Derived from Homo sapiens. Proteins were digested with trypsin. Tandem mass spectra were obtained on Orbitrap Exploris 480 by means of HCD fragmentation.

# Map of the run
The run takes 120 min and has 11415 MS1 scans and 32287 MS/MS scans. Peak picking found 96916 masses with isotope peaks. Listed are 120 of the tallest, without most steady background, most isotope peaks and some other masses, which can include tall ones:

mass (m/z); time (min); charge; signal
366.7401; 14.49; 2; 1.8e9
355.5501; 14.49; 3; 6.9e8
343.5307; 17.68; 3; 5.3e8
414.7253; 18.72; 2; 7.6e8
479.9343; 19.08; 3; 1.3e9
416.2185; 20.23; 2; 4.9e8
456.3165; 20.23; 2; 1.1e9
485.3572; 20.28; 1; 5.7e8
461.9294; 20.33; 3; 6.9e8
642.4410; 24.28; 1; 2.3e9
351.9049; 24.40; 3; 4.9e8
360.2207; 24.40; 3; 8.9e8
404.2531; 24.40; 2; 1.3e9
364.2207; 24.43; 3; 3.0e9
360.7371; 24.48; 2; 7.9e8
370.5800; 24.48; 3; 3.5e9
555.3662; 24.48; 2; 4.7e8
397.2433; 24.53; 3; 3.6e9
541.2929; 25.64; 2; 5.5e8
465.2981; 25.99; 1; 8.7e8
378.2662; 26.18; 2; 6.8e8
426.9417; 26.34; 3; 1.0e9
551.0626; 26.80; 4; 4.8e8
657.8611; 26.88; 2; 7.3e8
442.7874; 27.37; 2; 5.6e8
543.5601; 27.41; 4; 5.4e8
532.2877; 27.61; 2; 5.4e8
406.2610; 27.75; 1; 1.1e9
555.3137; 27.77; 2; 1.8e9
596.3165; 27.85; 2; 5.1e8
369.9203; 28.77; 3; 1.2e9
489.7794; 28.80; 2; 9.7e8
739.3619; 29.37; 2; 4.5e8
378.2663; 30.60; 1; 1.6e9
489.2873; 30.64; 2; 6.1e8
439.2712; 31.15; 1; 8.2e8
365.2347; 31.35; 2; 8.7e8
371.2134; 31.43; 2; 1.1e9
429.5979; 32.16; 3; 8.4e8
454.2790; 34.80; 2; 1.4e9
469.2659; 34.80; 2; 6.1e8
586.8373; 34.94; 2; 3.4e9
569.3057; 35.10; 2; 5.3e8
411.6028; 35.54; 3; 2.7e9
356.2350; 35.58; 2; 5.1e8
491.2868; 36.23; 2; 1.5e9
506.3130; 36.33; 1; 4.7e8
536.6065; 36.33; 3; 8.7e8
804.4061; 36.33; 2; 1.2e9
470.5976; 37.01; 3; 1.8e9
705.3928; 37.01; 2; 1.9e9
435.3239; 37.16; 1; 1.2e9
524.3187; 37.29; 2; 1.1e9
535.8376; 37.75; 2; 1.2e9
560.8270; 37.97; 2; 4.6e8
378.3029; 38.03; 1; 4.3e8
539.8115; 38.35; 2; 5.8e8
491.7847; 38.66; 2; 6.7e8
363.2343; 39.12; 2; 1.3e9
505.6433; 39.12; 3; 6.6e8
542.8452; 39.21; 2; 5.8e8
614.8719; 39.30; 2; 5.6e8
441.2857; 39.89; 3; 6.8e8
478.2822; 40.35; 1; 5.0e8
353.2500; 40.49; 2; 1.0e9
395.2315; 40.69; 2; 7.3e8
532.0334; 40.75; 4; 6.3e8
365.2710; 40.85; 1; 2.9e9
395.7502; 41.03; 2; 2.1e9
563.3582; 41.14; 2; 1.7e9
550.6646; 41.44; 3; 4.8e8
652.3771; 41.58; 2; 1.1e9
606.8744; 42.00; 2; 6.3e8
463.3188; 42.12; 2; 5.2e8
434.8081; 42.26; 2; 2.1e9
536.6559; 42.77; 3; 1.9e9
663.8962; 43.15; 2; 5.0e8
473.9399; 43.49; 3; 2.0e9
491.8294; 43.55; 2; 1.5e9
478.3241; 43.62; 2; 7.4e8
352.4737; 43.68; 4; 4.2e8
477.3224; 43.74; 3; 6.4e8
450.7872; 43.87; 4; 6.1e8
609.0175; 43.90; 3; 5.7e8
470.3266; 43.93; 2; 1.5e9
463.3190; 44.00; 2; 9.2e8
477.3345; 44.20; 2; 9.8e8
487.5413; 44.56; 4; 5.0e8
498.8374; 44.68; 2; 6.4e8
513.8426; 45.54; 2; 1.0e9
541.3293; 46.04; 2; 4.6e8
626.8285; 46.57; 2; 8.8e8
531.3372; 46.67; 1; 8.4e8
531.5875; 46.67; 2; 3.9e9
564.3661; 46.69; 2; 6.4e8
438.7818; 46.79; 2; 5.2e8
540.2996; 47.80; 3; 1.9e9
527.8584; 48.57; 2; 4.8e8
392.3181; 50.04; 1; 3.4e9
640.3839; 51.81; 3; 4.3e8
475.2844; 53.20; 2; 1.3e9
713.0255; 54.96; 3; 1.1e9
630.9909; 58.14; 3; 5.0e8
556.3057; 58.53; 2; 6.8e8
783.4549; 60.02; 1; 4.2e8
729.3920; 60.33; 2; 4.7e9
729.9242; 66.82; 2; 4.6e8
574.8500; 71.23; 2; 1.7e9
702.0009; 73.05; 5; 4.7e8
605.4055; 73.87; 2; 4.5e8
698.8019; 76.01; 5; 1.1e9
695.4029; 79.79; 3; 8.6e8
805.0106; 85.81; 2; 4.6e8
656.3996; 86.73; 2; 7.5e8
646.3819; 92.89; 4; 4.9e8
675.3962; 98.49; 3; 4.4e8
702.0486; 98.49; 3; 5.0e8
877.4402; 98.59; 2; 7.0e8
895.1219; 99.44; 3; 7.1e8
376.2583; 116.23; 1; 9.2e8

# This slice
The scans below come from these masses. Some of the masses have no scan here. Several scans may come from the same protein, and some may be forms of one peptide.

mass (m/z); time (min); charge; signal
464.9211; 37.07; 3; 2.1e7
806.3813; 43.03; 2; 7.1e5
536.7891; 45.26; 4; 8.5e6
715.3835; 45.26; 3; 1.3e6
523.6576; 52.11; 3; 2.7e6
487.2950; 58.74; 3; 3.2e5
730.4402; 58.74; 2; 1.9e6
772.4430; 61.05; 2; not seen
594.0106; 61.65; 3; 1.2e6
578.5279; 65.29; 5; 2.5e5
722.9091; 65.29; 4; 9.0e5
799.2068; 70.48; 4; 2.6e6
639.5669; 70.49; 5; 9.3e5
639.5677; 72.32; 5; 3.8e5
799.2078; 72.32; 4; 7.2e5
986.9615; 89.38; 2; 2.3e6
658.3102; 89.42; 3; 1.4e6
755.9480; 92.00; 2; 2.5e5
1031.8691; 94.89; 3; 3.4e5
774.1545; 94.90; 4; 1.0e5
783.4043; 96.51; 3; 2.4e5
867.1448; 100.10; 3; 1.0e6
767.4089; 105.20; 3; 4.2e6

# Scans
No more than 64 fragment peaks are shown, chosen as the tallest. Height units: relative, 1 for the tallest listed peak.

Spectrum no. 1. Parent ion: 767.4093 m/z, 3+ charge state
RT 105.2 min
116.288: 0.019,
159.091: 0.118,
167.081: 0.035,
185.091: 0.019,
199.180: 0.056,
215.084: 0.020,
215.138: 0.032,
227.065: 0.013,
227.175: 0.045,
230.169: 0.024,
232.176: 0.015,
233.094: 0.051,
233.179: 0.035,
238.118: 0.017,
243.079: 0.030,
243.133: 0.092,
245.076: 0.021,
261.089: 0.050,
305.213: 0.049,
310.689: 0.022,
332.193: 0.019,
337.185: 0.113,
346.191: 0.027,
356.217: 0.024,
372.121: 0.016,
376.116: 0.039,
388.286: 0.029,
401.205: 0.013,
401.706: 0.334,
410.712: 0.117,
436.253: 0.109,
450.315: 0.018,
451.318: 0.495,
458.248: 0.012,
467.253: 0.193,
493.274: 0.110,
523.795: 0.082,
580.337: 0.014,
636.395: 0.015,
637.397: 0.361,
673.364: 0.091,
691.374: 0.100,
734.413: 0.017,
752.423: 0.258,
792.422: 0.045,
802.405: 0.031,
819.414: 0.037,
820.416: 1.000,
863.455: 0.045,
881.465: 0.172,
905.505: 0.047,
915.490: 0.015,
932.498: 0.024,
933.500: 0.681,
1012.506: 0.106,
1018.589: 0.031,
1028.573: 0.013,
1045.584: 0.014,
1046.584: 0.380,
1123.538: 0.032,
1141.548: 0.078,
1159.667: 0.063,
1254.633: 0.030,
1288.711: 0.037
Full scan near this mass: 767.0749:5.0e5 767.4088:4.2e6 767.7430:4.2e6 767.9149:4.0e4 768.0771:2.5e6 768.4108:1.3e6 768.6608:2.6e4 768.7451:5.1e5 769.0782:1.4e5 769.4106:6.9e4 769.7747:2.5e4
Interpretation: [TMTpro]-MGPTELLIEMEDWK[TMTpro]
Est. probability: 0.99
From: Fibrinogen beta chain (FGB, P02675)
What each peak is:
Imm-W	159.091
int. LL-CO	199.180
int. EL-CO	215.138
int. ED-H2O	227.065
int. LL	227.175
int. EM-CO	233.094
int. EM-H2O	243.079
int. EL	243.133
int. ED	245.076
int. EM	261.089
cleaved tag	305.213
y(2)-NH3^2+	310.689
int. ELL	356.217
int. MED	376.116
b(1)	436.253
y(1)	451.318
b(2)	493.274
y(2)	637.397
b(4)-H2O	673.364
b(4)	691.374
y(3)-H2O	734.413
y(3)	752.423
a(5)	792.422
b(5)-H2O	802.405
b(5)	820.416
y(4)-H2O	863.455
y(4)	881.465
a(6)	905.505
b(6)-H2O	915.490
b(6)	933.500
y(5)	1012.506
a(7)	1018.589
b(7)-H2O	1028.573
b(7)	1046.584
y(6)-H2O	1123.538
y(6)	1141.548
b(8)	1159.667
y(7)	1254.633
b(9)	1288.711

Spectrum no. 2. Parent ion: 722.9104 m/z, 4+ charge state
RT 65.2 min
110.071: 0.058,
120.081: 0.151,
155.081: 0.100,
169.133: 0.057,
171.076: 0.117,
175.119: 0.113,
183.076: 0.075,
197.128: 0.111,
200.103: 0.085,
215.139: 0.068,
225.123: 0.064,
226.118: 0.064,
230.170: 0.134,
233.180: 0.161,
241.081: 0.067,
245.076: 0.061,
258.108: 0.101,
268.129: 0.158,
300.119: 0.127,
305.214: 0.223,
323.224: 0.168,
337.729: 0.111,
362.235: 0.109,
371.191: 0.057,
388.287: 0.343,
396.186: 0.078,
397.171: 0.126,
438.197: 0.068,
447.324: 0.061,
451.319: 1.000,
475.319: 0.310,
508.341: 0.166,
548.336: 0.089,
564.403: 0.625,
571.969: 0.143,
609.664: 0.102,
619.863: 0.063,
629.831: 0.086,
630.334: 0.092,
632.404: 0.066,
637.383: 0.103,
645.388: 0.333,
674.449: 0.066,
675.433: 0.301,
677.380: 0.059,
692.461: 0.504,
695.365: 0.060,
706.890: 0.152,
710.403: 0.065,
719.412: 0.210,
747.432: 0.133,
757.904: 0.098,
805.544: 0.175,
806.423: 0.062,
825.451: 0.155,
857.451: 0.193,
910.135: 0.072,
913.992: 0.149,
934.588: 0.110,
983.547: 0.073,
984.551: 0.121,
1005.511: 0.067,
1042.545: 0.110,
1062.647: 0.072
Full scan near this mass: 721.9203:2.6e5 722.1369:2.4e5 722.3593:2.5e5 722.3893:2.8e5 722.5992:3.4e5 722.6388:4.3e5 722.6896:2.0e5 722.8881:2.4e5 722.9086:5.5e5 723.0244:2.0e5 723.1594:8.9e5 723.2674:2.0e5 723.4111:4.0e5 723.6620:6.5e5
Interpretation: AQK[TMTpro]DEEK[TMTpro]M[Oxidation]EIQEIQLK[TMTpro]
Est. probability: 0.99
From: Tropomyosin alpha-1 chain (TPM1, P09493)
What each peak is:
b(2)-NH3	183.076
b(2)	200.103
int. DE	245.076
int. QE	258.108
cleaved tag	305.214
int. EIQ	371.191
y(1)	451.319
int. K[TMTpro]D	548.336
y(2)	564.403
b(9)^3+	571.969
b(10)^3+	609.664
b(3)	632.404
y(3)-H2O	674.449
y(3)-NH3	675.433
int. K[TMTpro]DE	677.380
y(3)	692.461
b(12)^3+	695.365
b(7)-H2O^2+	710.403
b(7)^2+	719.412
b(4)	747.432
y(4)	805.544
int. K[TMTpro]DEE	806.423
b(9)^2+	857.451
b(10)^2+	913.992
y(5)	934.588
b(6)	1005.511
b(12)^2+	1042.545
y(6)	1062.647

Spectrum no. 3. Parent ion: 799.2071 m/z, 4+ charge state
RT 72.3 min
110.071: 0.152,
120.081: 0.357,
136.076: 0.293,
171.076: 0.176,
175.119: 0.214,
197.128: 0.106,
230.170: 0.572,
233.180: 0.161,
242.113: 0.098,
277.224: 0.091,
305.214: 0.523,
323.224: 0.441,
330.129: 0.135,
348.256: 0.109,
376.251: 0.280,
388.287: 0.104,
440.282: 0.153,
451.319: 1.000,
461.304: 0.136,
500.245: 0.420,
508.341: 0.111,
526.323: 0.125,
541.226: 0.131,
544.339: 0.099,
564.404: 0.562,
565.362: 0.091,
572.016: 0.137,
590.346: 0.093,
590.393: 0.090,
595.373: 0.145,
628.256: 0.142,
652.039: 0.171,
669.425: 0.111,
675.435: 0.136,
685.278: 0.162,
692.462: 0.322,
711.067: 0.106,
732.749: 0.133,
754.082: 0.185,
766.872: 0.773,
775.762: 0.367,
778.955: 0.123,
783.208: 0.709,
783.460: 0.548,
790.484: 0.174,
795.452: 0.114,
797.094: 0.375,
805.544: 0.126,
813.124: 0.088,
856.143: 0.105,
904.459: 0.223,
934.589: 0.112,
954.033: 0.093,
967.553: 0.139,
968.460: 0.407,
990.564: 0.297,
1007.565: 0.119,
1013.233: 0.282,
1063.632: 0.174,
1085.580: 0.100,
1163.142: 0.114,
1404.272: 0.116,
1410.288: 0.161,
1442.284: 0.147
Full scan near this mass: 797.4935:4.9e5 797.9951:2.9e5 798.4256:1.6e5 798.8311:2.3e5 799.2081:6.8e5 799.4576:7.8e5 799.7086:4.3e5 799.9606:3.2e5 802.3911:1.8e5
Compared with scan 2, this peptide measures about 305.19 Da heavier. Shared peaks include scan 2's y(1), y(2), y(3), y(4) and y(5). Shifted by that mass, divided by the ion's charge: scan 2's b(12)^3+ to 797.094.
Interpretation: [TMTpro]-AQK[TMTpro]DEEK[TMTpro]M[Oxidation]EIQ[Deamidated]EIQLK[TMTpro]
Est. probability: 0.98
From: Tropomyosin alpha-1 chain (TPM1, P09493)
What each peak is:
cleaved tag	305.214
a(1)	348.256
b(1)	376.251
y(1)	451.319
b(4)^2+	526.323
y(2)	564.404
y(3)-NH3	675.435
y(3)	692.462
b(10)^3+	711.067
b(11)^3+	754.082
p-CH4SO^4+	783.208
p-CH4SO^4+ isotope	783.460
b(12)^3+	797.094
y(4)	805.544
y(5)	934.589
y(11)^2+	1007.565
y(6)	1063.632

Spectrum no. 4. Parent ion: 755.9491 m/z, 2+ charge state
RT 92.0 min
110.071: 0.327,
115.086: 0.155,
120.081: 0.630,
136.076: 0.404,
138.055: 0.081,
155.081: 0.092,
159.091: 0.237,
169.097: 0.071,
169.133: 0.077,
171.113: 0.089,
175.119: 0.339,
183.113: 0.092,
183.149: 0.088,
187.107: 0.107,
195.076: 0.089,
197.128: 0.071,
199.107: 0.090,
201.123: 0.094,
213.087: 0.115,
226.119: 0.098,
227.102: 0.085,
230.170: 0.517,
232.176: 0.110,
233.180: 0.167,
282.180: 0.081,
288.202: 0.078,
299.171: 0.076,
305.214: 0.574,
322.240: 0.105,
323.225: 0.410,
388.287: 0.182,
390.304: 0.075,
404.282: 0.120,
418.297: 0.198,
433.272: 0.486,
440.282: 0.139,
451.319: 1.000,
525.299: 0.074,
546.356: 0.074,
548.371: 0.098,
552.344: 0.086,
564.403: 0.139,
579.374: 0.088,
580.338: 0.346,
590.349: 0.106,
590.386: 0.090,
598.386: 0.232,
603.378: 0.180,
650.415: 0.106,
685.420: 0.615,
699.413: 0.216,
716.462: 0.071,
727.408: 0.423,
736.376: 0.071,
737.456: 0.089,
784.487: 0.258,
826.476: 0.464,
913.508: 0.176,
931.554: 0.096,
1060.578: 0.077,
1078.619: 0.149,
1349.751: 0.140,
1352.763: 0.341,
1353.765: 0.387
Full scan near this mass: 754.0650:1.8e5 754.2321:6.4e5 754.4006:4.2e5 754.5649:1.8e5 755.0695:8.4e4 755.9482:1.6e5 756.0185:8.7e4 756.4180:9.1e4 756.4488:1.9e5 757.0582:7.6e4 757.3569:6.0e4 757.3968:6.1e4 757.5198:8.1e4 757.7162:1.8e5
Interpretation: [TMTpro]-QFFVSFK[TMTpro]
Est. probability: 0.99
From: Inhibin beta A chain (INHBA, P08476)
What each peak is:
Imm-F	120.081
int. VS-H2O	169.097
int. VS	187.107
cleaved tag	305.214
b(1)	433.272
y(1)	451.319
a(2)	552.344
b(2)	580.338
y(2)	598.386
y(3)	685.420
a(3)	699.413
b(3)	727.408
y(4)	784.487
b(4)	826.476
b(5)	913.508
y(5)	931.554
b(6)	1060.578
y(6)	1078.619

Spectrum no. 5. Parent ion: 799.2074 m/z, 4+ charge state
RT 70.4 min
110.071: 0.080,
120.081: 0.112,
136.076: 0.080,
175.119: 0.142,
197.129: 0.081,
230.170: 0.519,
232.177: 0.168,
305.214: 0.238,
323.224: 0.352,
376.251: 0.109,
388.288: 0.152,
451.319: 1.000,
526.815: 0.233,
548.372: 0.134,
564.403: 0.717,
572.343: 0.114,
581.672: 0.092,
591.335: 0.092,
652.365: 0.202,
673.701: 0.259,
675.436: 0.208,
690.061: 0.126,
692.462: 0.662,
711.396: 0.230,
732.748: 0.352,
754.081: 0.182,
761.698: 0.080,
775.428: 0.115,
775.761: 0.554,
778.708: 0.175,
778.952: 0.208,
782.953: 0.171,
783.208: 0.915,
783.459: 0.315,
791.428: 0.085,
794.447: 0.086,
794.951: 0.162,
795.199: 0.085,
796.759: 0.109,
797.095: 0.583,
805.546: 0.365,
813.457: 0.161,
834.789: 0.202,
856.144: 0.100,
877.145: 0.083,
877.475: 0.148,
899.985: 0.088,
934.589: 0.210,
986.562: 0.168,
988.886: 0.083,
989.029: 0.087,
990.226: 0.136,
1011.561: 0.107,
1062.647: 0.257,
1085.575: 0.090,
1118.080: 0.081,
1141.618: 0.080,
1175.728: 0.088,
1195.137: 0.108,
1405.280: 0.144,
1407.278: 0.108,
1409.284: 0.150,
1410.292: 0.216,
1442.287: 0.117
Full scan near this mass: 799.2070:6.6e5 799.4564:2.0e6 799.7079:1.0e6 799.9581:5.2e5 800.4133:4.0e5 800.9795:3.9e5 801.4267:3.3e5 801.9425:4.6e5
The same precursor as scan 3, but 2 min earlier. A modification may sit on another residue here, which would move the fragments between the two sites. The peaks in common include scan 3's b(1), b(11)^3+, b(12)^3+, y(1), y(2), y(3), y(4) and y(5).
Interpretation: [TMTpro]-AQ[Deamidated]K[TMTpro]DEEK[TMTpro]M[Oxidation]EIQEIQLK[TMTpro]
Est. probability: 0.95
From: Tropomyosin alpha-1 chain (TPM1, P09493)
What each peak is:
cleaved tag	305.214
b(1)	376.251
y(1)	451.319
b(4)^2+	526.815
y(2)	564.403
b(7)^3+	581.672
b(5)^2+	591.335
b(9)^3+	673.701
y(3)-NH3	675.436
y(3)	692.462
b(10)^3+	711.396
b(11)^3+	754.081
p-CH4SO^4+	783.208
p-CH4SO^4+ isotope	783.459
p-NH3^4+	794.951
p-NH3^4+ isotope	795.199
b(12)^3+	797.095
y(4)	805.546
b(13)^3+	834.789
b(14)^3+	877.475
y(5)	934.589
y(6)	1062.647
y(7)	1175.728
b(12)^2+	1195.137

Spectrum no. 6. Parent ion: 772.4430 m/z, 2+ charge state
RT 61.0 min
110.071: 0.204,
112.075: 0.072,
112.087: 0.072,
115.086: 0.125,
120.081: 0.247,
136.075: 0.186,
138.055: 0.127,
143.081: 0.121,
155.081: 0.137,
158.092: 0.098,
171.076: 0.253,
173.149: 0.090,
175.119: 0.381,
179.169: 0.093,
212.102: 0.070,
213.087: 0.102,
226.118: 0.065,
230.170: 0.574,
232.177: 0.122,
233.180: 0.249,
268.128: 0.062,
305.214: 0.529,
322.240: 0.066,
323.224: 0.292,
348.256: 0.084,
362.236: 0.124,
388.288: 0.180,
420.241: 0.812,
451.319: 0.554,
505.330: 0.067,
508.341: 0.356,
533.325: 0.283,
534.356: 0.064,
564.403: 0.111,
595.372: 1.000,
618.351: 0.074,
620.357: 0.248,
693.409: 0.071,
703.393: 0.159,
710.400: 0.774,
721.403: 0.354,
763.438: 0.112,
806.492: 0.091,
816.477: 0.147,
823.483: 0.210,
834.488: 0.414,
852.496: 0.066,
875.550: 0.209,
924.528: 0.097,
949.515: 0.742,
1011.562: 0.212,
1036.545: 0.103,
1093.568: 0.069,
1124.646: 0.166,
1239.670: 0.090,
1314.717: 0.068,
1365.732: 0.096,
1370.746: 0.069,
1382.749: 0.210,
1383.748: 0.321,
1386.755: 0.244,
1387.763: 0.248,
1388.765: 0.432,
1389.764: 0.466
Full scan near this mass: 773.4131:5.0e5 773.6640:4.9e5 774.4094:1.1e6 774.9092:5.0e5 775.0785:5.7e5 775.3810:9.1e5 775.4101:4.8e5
Interpretation: [TMTpro]-DISTLN[Deamidated]SGK[TMTpro]
Est. probability: 0.99
From: Dolichyl-diphosphooligosaccharide--protein glycosyltransferase subunit 1 (RPN1, P04843)
What each peak is:
cleaved tag	305.214
b(1)	420.241
y(1)	451.319
a(2)	505.330
y(2)	508.341
b(2)	533.325
y(3)	595.372
b(3)	620.357
a(4)	693.409
b(4)-H2O	703.393
y(4)	710.400
b(4)	721.403
p-H2O^2+	763.438
a(5)	806.492
b(5)-H2O	816.477
y(5)	823.483
b(5)	834.488
y(6)	924.528
b(6)	949.515
y(7)	1011.562
b(7)	1036.545
b(8)	1093.568
y(8)	1124.646

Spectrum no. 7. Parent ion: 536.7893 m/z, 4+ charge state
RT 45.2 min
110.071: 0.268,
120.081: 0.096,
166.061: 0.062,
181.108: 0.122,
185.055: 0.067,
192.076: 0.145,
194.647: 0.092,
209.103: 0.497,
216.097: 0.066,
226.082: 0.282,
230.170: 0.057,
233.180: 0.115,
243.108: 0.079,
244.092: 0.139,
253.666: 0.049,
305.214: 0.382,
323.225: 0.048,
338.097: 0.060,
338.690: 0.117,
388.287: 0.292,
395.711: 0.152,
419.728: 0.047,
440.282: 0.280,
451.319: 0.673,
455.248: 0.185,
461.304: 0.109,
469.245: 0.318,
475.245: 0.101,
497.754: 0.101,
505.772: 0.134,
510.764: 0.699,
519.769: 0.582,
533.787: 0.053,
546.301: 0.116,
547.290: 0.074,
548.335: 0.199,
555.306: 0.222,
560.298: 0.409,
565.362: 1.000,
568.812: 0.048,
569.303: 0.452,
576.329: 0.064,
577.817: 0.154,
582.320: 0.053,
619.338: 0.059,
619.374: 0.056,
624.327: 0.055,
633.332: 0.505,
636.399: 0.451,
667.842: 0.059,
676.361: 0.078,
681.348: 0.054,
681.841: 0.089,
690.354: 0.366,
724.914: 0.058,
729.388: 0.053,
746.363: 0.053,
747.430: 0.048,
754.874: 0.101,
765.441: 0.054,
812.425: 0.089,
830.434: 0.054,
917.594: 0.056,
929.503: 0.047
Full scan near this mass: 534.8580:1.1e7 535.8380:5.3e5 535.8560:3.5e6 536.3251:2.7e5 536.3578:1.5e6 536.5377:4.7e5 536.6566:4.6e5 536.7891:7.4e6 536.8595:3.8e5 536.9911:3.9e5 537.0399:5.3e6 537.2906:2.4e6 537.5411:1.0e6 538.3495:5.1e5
Interpretation: [TMTpro]-AHYGGFTVQNEANK[TMTpro]
Est. probability: 0.99
From: Fibrinogen beta chain (FGB, P02675)
What each peak is:
Imm-H	110.071
Imm-F	120.081
int. NE-CO	216.097
int. NE-H2O	226.082
int. QN	243.108
int. NE	244.092
cleaved tag	305.214
b(3)^2+	338.690
b(5)^2+	395.711
y(1)	451.319
b(6)^2+	469.245
b(7)-H2O^2+	510.764
b(7)^2+	519.769
y(2)-NH3	548.335
b(8)-H2O^2+	560.298
y(2)	565.362
b(8)^2+	569.303
y(3)-NH3	619.374
b(9)-H2O^2+	624.327
b(9)^2+	633.332
y(3)	636.399
b(10)-H2O^2+	681.348
b(10)-NH3^2+	681.841
b(10)^2+	690.354
b(11)-NH3^2+	746.363
y(4)-H2O	747.430
b(11)^2+	754.874
y(4)	765.441

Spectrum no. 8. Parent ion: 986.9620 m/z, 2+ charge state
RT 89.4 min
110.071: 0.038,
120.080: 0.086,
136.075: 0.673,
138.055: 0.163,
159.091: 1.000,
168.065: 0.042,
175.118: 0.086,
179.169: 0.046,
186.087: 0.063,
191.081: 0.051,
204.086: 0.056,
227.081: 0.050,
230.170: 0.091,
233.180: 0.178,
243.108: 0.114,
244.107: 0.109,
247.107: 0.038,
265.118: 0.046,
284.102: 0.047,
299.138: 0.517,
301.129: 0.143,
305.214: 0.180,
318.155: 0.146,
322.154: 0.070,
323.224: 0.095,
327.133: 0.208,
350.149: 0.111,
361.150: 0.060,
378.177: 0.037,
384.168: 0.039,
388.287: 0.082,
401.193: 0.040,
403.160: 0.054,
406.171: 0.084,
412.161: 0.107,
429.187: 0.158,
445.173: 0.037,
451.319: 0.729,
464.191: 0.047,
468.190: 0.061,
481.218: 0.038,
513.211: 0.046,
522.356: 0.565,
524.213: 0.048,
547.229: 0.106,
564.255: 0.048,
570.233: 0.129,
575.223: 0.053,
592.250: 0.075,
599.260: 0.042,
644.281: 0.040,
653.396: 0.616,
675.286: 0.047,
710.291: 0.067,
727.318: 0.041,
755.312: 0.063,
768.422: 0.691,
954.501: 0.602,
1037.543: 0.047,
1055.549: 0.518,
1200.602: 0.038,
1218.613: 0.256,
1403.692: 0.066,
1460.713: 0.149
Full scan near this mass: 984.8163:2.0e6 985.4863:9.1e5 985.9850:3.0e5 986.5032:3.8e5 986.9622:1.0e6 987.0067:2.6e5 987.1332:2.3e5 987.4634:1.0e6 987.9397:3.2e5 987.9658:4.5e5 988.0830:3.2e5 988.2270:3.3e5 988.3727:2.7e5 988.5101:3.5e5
Interpretation: YYWGGQYTWDMAK[TMTpro]
Est. probability: 0.99
From: Fibrinogen beta chain (FGB, P02675)
What each peak is:
Imm-Y	136.075
Imm-W	159.091
int. GQ	186.087
int. GGQ	243.108
int. WG	244.107
int. YT-H2O	247.107
int. YT	265.118
a(2)	299.138
int. WGG	301.129
cleaved tag	305.214
int. YW-CO	322.154
b(2)	327.133
int. YW	350.149
int. TWD	403.160
int. GGQY	406.171
int. WGGQ	429.187
y(1)	451.319
int. YWGG	464.191
b(3)	513.211
y(2)	522.356
b(4)	570.233
y(3)	653.396
a(6)	727.318
b(6)	755.312
y(4)	768.422
y(5)	954.501
y(6)-H2O	1037.543
y(6)	1055.549
y(7)-H2O	1200.602
y(7)	1218.613
y(9)	1403.692
y(10)	1460.713

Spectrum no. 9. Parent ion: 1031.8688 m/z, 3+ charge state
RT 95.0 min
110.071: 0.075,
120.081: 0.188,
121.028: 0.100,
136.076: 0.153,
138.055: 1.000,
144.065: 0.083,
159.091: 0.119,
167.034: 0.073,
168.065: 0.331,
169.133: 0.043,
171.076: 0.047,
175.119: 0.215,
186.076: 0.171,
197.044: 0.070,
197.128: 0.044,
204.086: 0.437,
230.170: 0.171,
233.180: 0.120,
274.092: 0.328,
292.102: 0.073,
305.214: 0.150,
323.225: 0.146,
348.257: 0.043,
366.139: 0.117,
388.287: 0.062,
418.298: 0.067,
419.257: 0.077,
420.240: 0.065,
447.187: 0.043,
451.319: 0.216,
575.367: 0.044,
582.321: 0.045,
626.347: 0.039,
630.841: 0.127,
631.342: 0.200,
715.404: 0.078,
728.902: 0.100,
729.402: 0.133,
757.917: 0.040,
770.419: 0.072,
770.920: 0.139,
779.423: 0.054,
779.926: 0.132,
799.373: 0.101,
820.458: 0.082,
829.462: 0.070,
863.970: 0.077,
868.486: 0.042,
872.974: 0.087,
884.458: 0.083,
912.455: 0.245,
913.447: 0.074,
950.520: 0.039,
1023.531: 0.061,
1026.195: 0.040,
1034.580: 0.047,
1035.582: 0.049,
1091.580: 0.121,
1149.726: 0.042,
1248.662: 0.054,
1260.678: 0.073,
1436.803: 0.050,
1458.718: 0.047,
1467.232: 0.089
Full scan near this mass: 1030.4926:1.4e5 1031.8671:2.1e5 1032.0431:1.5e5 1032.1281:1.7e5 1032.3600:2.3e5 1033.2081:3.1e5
Interpretation: [TMTpro]-NYC[Carbamidomethyl]GLPGEYWLGN[Deamidated]DK[TMTpro]ISQLTR
Est. probability: 0.85
From: Fibrinogen beta chain (FGB, P02675)
What each peak is:
Imm-Y	136.076
Imm-W	159.091
y(1)	175.119
cleaved tag	305.214
b(1)	419.257
y(7)^2+	575.367
b(2)	582.321
b(4)	799.373
y(12)^2+	868.486
a(5)	884.458
b(5)	912.455
p-NH3^3+	1026.195
y(16)^2+	1091.580
y(7)	1149.726
y(10)	1436.803

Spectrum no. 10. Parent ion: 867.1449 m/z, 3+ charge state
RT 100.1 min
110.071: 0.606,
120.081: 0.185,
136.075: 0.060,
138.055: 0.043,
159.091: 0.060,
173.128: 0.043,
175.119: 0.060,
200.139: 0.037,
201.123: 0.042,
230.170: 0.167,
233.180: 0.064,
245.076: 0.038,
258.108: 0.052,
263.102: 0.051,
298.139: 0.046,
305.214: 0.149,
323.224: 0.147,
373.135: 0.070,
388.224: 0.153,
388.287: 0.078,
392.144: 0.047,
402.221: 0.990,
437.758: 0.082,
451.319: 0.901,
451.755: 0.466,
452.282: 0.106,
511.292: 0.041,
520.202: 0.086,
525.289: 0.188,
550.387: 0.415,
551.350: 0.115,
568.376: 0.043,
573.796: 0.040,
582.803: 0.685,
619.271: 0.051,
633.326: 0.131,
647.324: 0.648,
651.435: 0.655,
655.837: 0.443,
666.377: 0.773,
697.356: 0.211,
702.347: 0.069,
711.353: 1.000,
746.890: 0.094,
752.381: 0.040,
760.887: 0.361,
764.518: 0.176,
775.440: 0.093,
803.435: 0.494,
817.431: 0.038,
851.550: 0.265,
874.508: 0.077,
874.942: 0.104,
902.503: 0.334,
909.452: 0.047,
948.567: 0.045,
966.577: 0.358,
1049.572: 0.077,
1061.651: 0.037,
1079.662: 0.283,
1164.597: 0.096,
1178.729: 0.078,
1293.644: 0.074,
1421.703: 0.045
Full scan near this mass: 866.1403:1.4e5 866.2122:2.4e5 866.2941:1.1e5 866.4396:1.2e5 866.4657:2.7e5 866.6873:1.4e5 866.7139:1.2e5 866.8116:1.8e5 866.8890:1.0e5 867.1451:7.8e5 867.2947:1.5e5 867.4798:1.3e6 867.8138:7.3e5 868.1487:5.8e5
Interpretation: [TMTpro]-FVDHVFDEQVIDSLTVK[TMTpro]
Est. probability: 0.99
From: Dolichyl-diphosphooligosaccharide--protein glycosyltransferase subunit 1 (RPN1, P04843)
What each peak is:
Imm-H	110.071
Imm-F	120.081
int. SL-CO	173.128
int. SL	201.123
int. DE	245.076
int. EQ	258.108
int. FD	263.102
cleaved tag	305.214
int. DEQ	373.135
int. FDE	392.144
b(4)^2+	402.221
y(1)	451.319
b(5)^2+	451.755
b(1)	452.282
int. FDEQ	520.202
b(6)^2+	525.289
y(2)	550.387
b(2)	551.350
b(7)-H2O^2+	573.796
b(7)^2+	582.803
b(8)^2+	647.324
y(3)	651.435
b(3)	666.377
b(9)-H2O^2+	702.347
b(9)^2+	711.353
b(10)-NH3^2+	752.381
b(10)^2+	760.887
y(4)	764.518
a(4)	775.440
b(4)	803.435
b(11)^2+	817.431
y(5)	851.550
a(5)	874.508
b(12)^2+	874.942
b(5)	902.503
b(13)-H2O^2+	909.452
y(6)-H2O	948.567
y(6)	966.577
b(6)	1049.572
y(7)-H2O	1061.651
y(7)	1079.662
b(7)	1164.597
y(8)	1178.729
b(8)	1293.644
b(9)	1421.703

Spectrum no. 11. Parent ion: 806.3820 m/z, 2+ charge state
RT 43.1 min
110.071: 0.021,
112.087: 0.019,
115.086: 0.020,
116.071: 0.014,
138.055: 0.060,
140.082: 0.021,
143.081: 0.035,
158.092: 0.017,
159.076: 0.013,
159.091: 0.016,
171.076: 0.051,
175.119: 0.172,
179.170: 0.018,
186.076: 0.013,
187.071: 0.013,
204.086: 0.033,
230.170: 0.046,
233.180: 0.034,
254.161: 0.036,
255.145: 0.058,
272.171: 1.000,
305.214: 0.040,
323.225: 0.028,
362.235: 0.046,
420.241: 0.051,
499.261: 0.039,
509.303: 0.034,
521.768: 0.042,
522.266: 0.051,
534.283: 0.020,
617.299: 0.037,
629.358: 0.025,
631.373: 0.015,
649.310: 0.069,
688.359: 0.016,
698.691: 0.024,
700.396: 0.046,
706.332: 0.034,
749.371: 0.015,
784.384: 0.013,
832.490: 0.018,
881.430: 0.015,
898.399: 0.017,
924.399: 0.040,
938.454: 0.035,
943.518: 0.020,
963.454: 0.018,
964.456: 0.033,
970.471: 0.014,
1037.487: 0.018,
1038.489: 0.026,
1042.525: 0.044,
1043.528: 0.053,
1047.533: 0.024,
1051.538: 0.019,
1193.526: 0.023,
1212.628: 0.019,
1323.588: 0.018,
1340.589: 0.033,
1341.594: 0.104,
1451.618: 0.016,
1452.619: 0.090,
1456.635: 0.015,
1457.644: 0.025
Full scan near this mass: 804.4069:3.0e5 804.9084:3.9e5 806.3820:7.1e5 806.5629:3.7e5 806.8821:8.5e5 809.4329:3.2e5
Interpretation: [TMTpro]-DNDGW[Dioxidation]LTSDPR
Est. probability: 0.90
From: Fibrinogen beta chain (FGB, P02675)
What each peak is:
Imm-R-NH3	112.087
y(1)-NH3	158.092
Imm-W	159.091
y(1)	175.119
y(2)-H2O	254.161
y(2)-NH3	255.145
y(2)	272.171
cleaved tag	305.214
b(1)	420.241
b(2)	534.283
b(3)	649.310
y(6)	688.359
b(4)	706.332
b(5)	924.399
y(8)	963.454
b(6)	1037.487
b(9)	1340.589

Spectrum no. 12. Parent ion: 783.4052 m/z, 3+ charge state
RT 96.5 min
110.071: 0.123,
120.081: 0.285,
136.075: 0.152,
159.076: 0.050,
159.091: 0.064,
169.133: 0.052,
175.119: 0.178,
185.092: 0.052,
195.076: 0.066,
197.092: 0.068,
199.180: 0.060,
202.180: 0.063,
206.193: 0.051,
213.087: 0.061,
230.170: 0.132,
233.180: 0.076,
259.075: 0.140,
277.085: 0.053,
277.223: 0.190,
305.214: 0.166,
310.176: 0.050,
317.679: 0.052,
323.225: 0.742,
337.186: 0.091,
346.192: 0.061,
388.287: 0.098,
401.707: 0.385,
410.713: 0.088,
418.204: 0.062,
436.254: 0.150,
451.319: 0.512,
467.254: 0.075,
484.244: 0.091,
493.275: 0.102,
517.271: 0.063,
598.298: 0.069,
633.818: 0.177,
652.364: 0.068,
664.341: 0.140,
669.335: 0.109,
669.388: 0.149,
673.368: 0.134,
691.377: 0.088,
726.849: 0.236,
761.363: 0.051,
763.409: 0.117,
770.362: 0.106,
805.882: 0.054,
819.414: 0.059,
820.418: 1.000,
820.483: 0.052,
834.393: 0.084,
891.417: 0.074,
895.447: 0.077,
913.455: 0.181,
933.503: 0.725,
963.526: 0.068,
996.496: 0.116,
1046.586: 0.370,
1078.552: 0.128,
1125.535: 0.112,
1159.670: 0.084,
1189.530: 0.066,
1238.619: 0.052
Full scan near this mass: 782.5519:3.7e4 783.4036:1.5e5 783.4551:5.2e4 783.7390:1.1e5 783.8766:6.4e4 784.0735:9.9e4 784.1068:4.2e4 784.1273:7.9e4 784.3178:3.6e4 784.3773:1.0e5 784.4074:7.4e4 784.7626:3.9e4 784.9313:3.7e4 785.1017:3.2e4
Compared with scan 1, the neutral mass is about 47.99 Da heavier. Shared peaks include that scan's b(1), b(2), b(4), b(5), b(6), b(7), b(8) and y(1). Shifted by that mass: scan 1's y(6) to 1189.530.
Interpretation: [TMTpro]-MGPTELLIEM[Oxidation]EDW[Dioxidation]K[TMTpro]
Est. probability: 0.90
From: Fibrinogen beta chain (FGB, P02675)
What each peak is:
Imm-W	159.091
cleaved tag	305.214
b(1)	436.254
y(1)	451.319
b(2)	493.275
y(2)-NH3	652.364
y(2)	669.388
b(4)-H2O	673.368
b(4)	691.377
b(5)	820.418
y(4)-H2O	895.447
y(4)	913.455
b(6)	933.503
y(5)-CH4SO	996.496
b(7)	1046.586
y(6)-CH4SO	1125.535
b(8)	1159.670
y(6)	1189.530
y(7)-CH4SO	1238.619

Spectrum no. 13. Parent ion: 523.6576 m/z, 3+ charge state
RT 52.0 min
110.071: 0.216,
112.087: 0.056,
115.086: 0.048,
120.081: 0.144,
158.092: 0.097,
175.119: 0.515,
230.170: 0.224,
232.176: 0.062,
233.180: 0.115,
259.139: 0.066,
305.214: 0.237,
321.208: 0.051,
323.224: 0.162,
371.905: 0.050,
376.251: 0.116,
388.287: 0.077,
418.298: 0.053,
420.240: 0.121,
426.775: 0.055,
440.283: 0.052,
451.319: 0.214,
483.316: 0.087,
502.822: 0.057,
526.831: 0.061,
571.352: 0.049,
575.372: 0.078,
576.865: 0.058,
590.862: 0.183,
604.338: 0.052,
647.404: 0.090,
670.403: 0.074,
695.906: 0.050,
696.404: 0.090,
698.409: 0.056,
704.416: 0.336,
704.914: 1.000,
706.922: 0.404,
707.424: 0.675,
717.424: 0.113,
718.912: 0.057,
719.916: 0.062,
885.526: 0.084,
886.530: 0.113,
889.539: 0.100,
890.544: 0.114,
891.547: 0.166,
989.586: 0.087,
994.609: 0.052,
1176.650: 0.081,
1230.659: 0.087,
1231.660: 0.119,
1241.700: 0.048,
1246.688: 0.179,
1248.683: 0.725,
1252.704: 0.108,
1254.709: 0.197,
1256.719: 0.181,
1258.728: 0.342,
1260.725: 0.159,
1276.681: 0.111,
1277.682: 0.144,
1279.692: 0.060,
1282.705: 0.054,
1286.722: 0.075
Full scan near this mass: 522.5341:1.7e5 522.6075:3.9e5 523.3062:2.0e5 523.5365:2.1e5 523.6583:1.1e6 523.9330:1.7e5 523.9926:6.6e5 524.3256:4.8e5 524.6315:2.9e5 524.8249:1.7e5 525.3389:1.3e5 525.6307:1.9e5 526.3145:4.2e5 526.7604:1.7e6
Interpretation: [TMTpro]-DK[TMTpro]ISQLTR
Est. probability: 0.99
From: Fibrinogen beta chain (FGB, P02675)
What each peak is:
Imm-R-NH3	112.087
y(1)-NH3	158.092
y(1)	175.119
y(2)-NH3	259.139
cleaved tag	305.214
b(1)	420.240
b(2)^2+	426.775
b(3)^2+	483.316
b(4)^2+	526.831
y(7)^2+	575.372
b(5)^2+	590.862
y(5)	604.338
b(6)^2+	647.404
y(6)	717.424

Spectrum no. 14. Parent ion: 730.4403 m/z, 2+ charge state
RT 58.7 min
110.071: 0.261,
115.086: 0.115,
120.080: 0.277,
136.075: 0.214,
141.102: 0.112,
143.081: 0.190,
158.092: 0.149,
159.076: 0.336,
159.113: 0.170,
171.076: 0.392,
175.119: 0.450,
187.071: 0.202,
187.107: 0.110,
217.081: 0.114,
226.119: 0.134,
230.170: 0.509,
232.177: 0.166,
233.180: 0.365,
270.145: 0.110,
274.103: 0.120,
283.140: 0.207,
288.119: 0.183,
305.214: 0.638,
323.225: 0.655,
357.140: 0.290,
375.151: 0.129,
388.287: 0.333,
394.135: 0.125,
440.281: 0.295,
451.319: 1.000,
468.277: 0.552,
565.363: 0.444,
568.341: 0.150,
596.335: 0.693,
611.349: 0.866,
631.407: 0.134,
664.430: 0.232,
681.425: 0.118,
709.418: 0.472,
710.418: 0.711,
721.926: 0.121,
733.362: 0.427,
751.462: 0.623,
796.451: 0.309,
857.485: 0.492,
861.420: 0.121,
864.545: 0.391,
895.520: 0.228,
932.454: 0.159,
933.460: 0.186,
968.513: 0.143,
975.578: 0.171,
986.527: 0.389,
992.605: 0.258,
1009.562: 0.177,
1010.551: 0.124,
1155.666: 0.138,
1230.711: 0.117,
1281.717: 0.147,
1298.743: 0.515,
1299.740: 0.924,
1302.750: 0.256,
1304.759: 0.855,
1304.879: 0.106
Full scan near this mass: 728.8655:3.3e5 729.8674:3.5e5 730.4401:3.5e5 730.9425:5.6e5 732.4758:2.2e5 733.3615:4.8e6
Interpretation: [TMTpro]-YQISVNK[TMTpro]
Est. probability: 0.99
From: Fibrinogen beta chain (FGB, P02675)
What each peak is:
Imm-Y	136.075
cleaved tag	305.214
a(1)	440.281
y(1)	451.319
b(1)	468.277
y(2)	565.363
a(2)	568.341
b(2)	596.335
y(3)	664.430
a(3)	681.425
b(3)	709.418
p-NH3^2+	721.926
y(4)	751.462
b(4)	796.451
y(5)	864.545
b(5)	895.520
y(6)-NH3	975.578
y(6)	992.605
b(6)	1009.562

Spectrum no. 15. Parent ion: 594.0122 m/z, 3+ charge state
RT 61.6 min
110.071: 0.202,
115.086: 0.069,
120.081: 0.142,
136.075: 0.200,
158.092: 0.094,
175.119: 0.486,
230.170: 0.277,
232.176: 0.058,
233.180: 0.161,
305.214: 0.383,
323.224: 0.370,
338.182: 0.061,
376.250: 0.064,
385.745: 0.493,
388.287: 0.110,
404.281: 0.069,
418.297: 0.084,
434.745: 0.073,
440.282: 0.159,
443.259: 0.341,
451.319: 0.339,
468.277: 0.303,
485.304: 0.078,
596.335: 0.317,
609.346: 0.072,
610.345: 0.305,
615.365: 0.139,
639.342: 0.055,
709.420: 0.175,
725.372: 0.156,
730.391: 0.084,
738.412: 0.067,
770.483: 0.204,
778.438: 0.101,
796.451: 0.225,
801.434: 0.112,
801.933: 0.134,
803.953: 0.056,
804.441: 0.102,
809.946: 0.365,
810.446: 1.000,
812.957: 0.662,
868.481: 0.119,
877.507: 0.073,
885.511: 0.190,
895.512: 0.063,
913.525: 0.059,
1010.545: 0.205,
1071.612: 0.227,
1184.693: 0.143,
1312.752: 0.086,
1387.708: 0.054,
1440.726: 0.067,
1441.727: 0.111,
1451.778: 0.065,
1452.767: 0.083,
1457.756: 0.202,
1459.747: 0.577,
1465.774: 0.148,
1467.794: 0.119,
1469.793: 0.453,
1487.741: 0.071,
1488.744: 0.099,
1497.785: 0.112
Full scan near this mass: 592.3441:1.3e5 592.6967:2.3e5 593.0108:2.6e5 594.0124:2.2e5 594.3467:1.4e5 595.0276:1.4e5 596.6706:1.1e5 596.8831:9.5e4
Against scan 14, this peptide measures about 320.15 Da heavier. The peaks in common include that scan's b(1), b(2), b(3), b(4) and b(5). Moved by the same mass: scan 14's y(2) to 885.511 (y(4) here), y(4) to 1071.612 (y(6) here), y(5) to 1184.693 (y(7) here), y(6) to 1312.752 (y(8) here).
Interpretation: [TMTpro]-YQISVN[Deamidated]K[TMTpro]YR
Est. probability: 0.99
From: Fibrinogen beta chain (FGB, P02675)
What each peak is:
Imm-Y	136.075
y(1)-NH3	158.092
y(1)	175.119
cleaved tag	305.214
y(2)	338.182
y(3)^2+	385.745
y(4)-NH3^2+	434.745
a(1)	440.282
y(4)^2+	443.259
b(1)	468.277
b(2)	596.335
b(3)	709.420
y(3)	770.483
b(4)-H2O	778.438
b(4)	796.451
y(4)-NH3	868.481
b(5)-H2O	877.507
y(4)	885.511
b(5)	895.512
b(6)	1010.545
y(6)	1071.612
y(7)	1184.693
y(8)	1312.752

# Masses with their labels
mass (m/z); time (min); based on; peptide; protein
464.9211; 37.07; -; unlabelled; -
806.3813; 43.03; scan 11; [TMTpro]-DNDGW[Dioxidation]LTSDPR; FGB
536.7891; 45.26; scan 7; [TMTpro]-AHYGGFTVQNEANK[TMTpro]; FGB
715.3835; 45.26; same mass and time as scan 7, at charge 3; [TMTpro]-AHYGGFTVQNEANK[TMTpro]; FGB
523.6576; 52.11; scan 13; [TMTpro]-DK[TMTpro]ISQLTR; FGB
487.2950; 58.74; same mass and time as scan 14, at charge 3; [TMTpro]-YQISVNK[TMTpro]; FGB
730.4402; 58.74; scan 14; [TMTpro]-YQISVNK[TMTpro]; FGB
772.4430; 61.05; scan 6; [TMTpro]-DISTLN[Deamidated]SGK[TMTpro]; RPN1
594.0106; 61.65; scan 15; [TMTpro]-YQISVN[Deamidated]K[TMTpro]YR; FGB
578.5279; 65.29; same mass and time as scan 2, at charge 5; AQK[TMTpro]DEEK[TMTpro]M[Oxidation]EIQEIQLK[TMTpro]; TPM1
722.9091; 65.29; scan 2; AQK[TMTpro]DEEK[TMTpro]M[Oxidation]EIQEIQLK[TMTpro]; TPM1
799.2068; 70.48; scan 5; [TMTpro]-AQ[Deamidated]K[TMTpro]DEEK[TMTpro]M[Oxidation]EIQEIQLK[TMTpro]; TPM1
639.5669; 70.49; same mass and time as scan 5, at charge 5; [TMTpro]-AQ[Deamidated]K[TMTpro]DEEK[TMTpro]M[Oxidation]EIQEIQLK[TMTpro]; TPM1
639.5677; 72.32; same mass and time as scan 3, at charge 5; [TMTpro]-AQK[TMTpro]DEEK[TMTpro]M[Oxidation]EIQ[Deamidated]EIQLK[TMTpro]; TPM1
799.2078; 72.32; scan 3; [TMTpro]-AQK[TMTpro]DEEK[TMTpro]M[Oxidation]EIQ[Deamidated]EIQLK[TMTpro]; TPM1
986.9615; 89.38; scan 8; YYWGGQYTWDMAK[TMTpro]; FGB
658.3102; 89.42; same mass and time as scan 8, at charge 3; YYWGGQYTWDMAK[TMTpro]; FGB
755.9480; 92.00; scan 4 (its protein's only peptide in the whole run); [TMTpro]-QFFVSFK[TMTpro]; INHBA (rests on one peptide)
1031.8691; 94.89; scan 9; [TMTpro]-NYC[Carbamidomethyl]GLPGEYWLGN[Deamidated]DK[TMTpro]ISQLTR; FGB
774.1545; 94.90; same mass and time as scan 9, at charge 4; [TMTpro]-NYC[Carbamidomethyl]GLPGEYWLGN[Deamidated]DK[TMTpro]ISQLTR; FGB
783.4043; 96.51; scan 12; [TMTpro]-MGPTELLIEM[Oxidation]EDW[Dioxidation]K[TMTpro]; FGB
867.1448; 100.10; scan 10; [TMTpro]-FVDHVFDEQVIDSLTVK[TMTpro]; RPN1
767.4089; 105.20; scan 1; [TMTpro]-MGPTELLIEMEDWK[TMTpro]; FGB

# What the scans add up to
- Scans 1, 7, 8, 9, 11, 12, 13, 14 and 15: 8 peptides of Fibrinogen beta chain (FGB, P02675). These scans cover residues 314-348, 354-376, 411-421 and 446-458 of its 491 residues.
- Scans 6 and 10: 2 peptides of Dolichyl-diphosphooligosaccharide--protein glycosyltransferase subunit 1 (RPN1, P04843). These scans cover residues 355-371 and 508-516 of its 607 residues.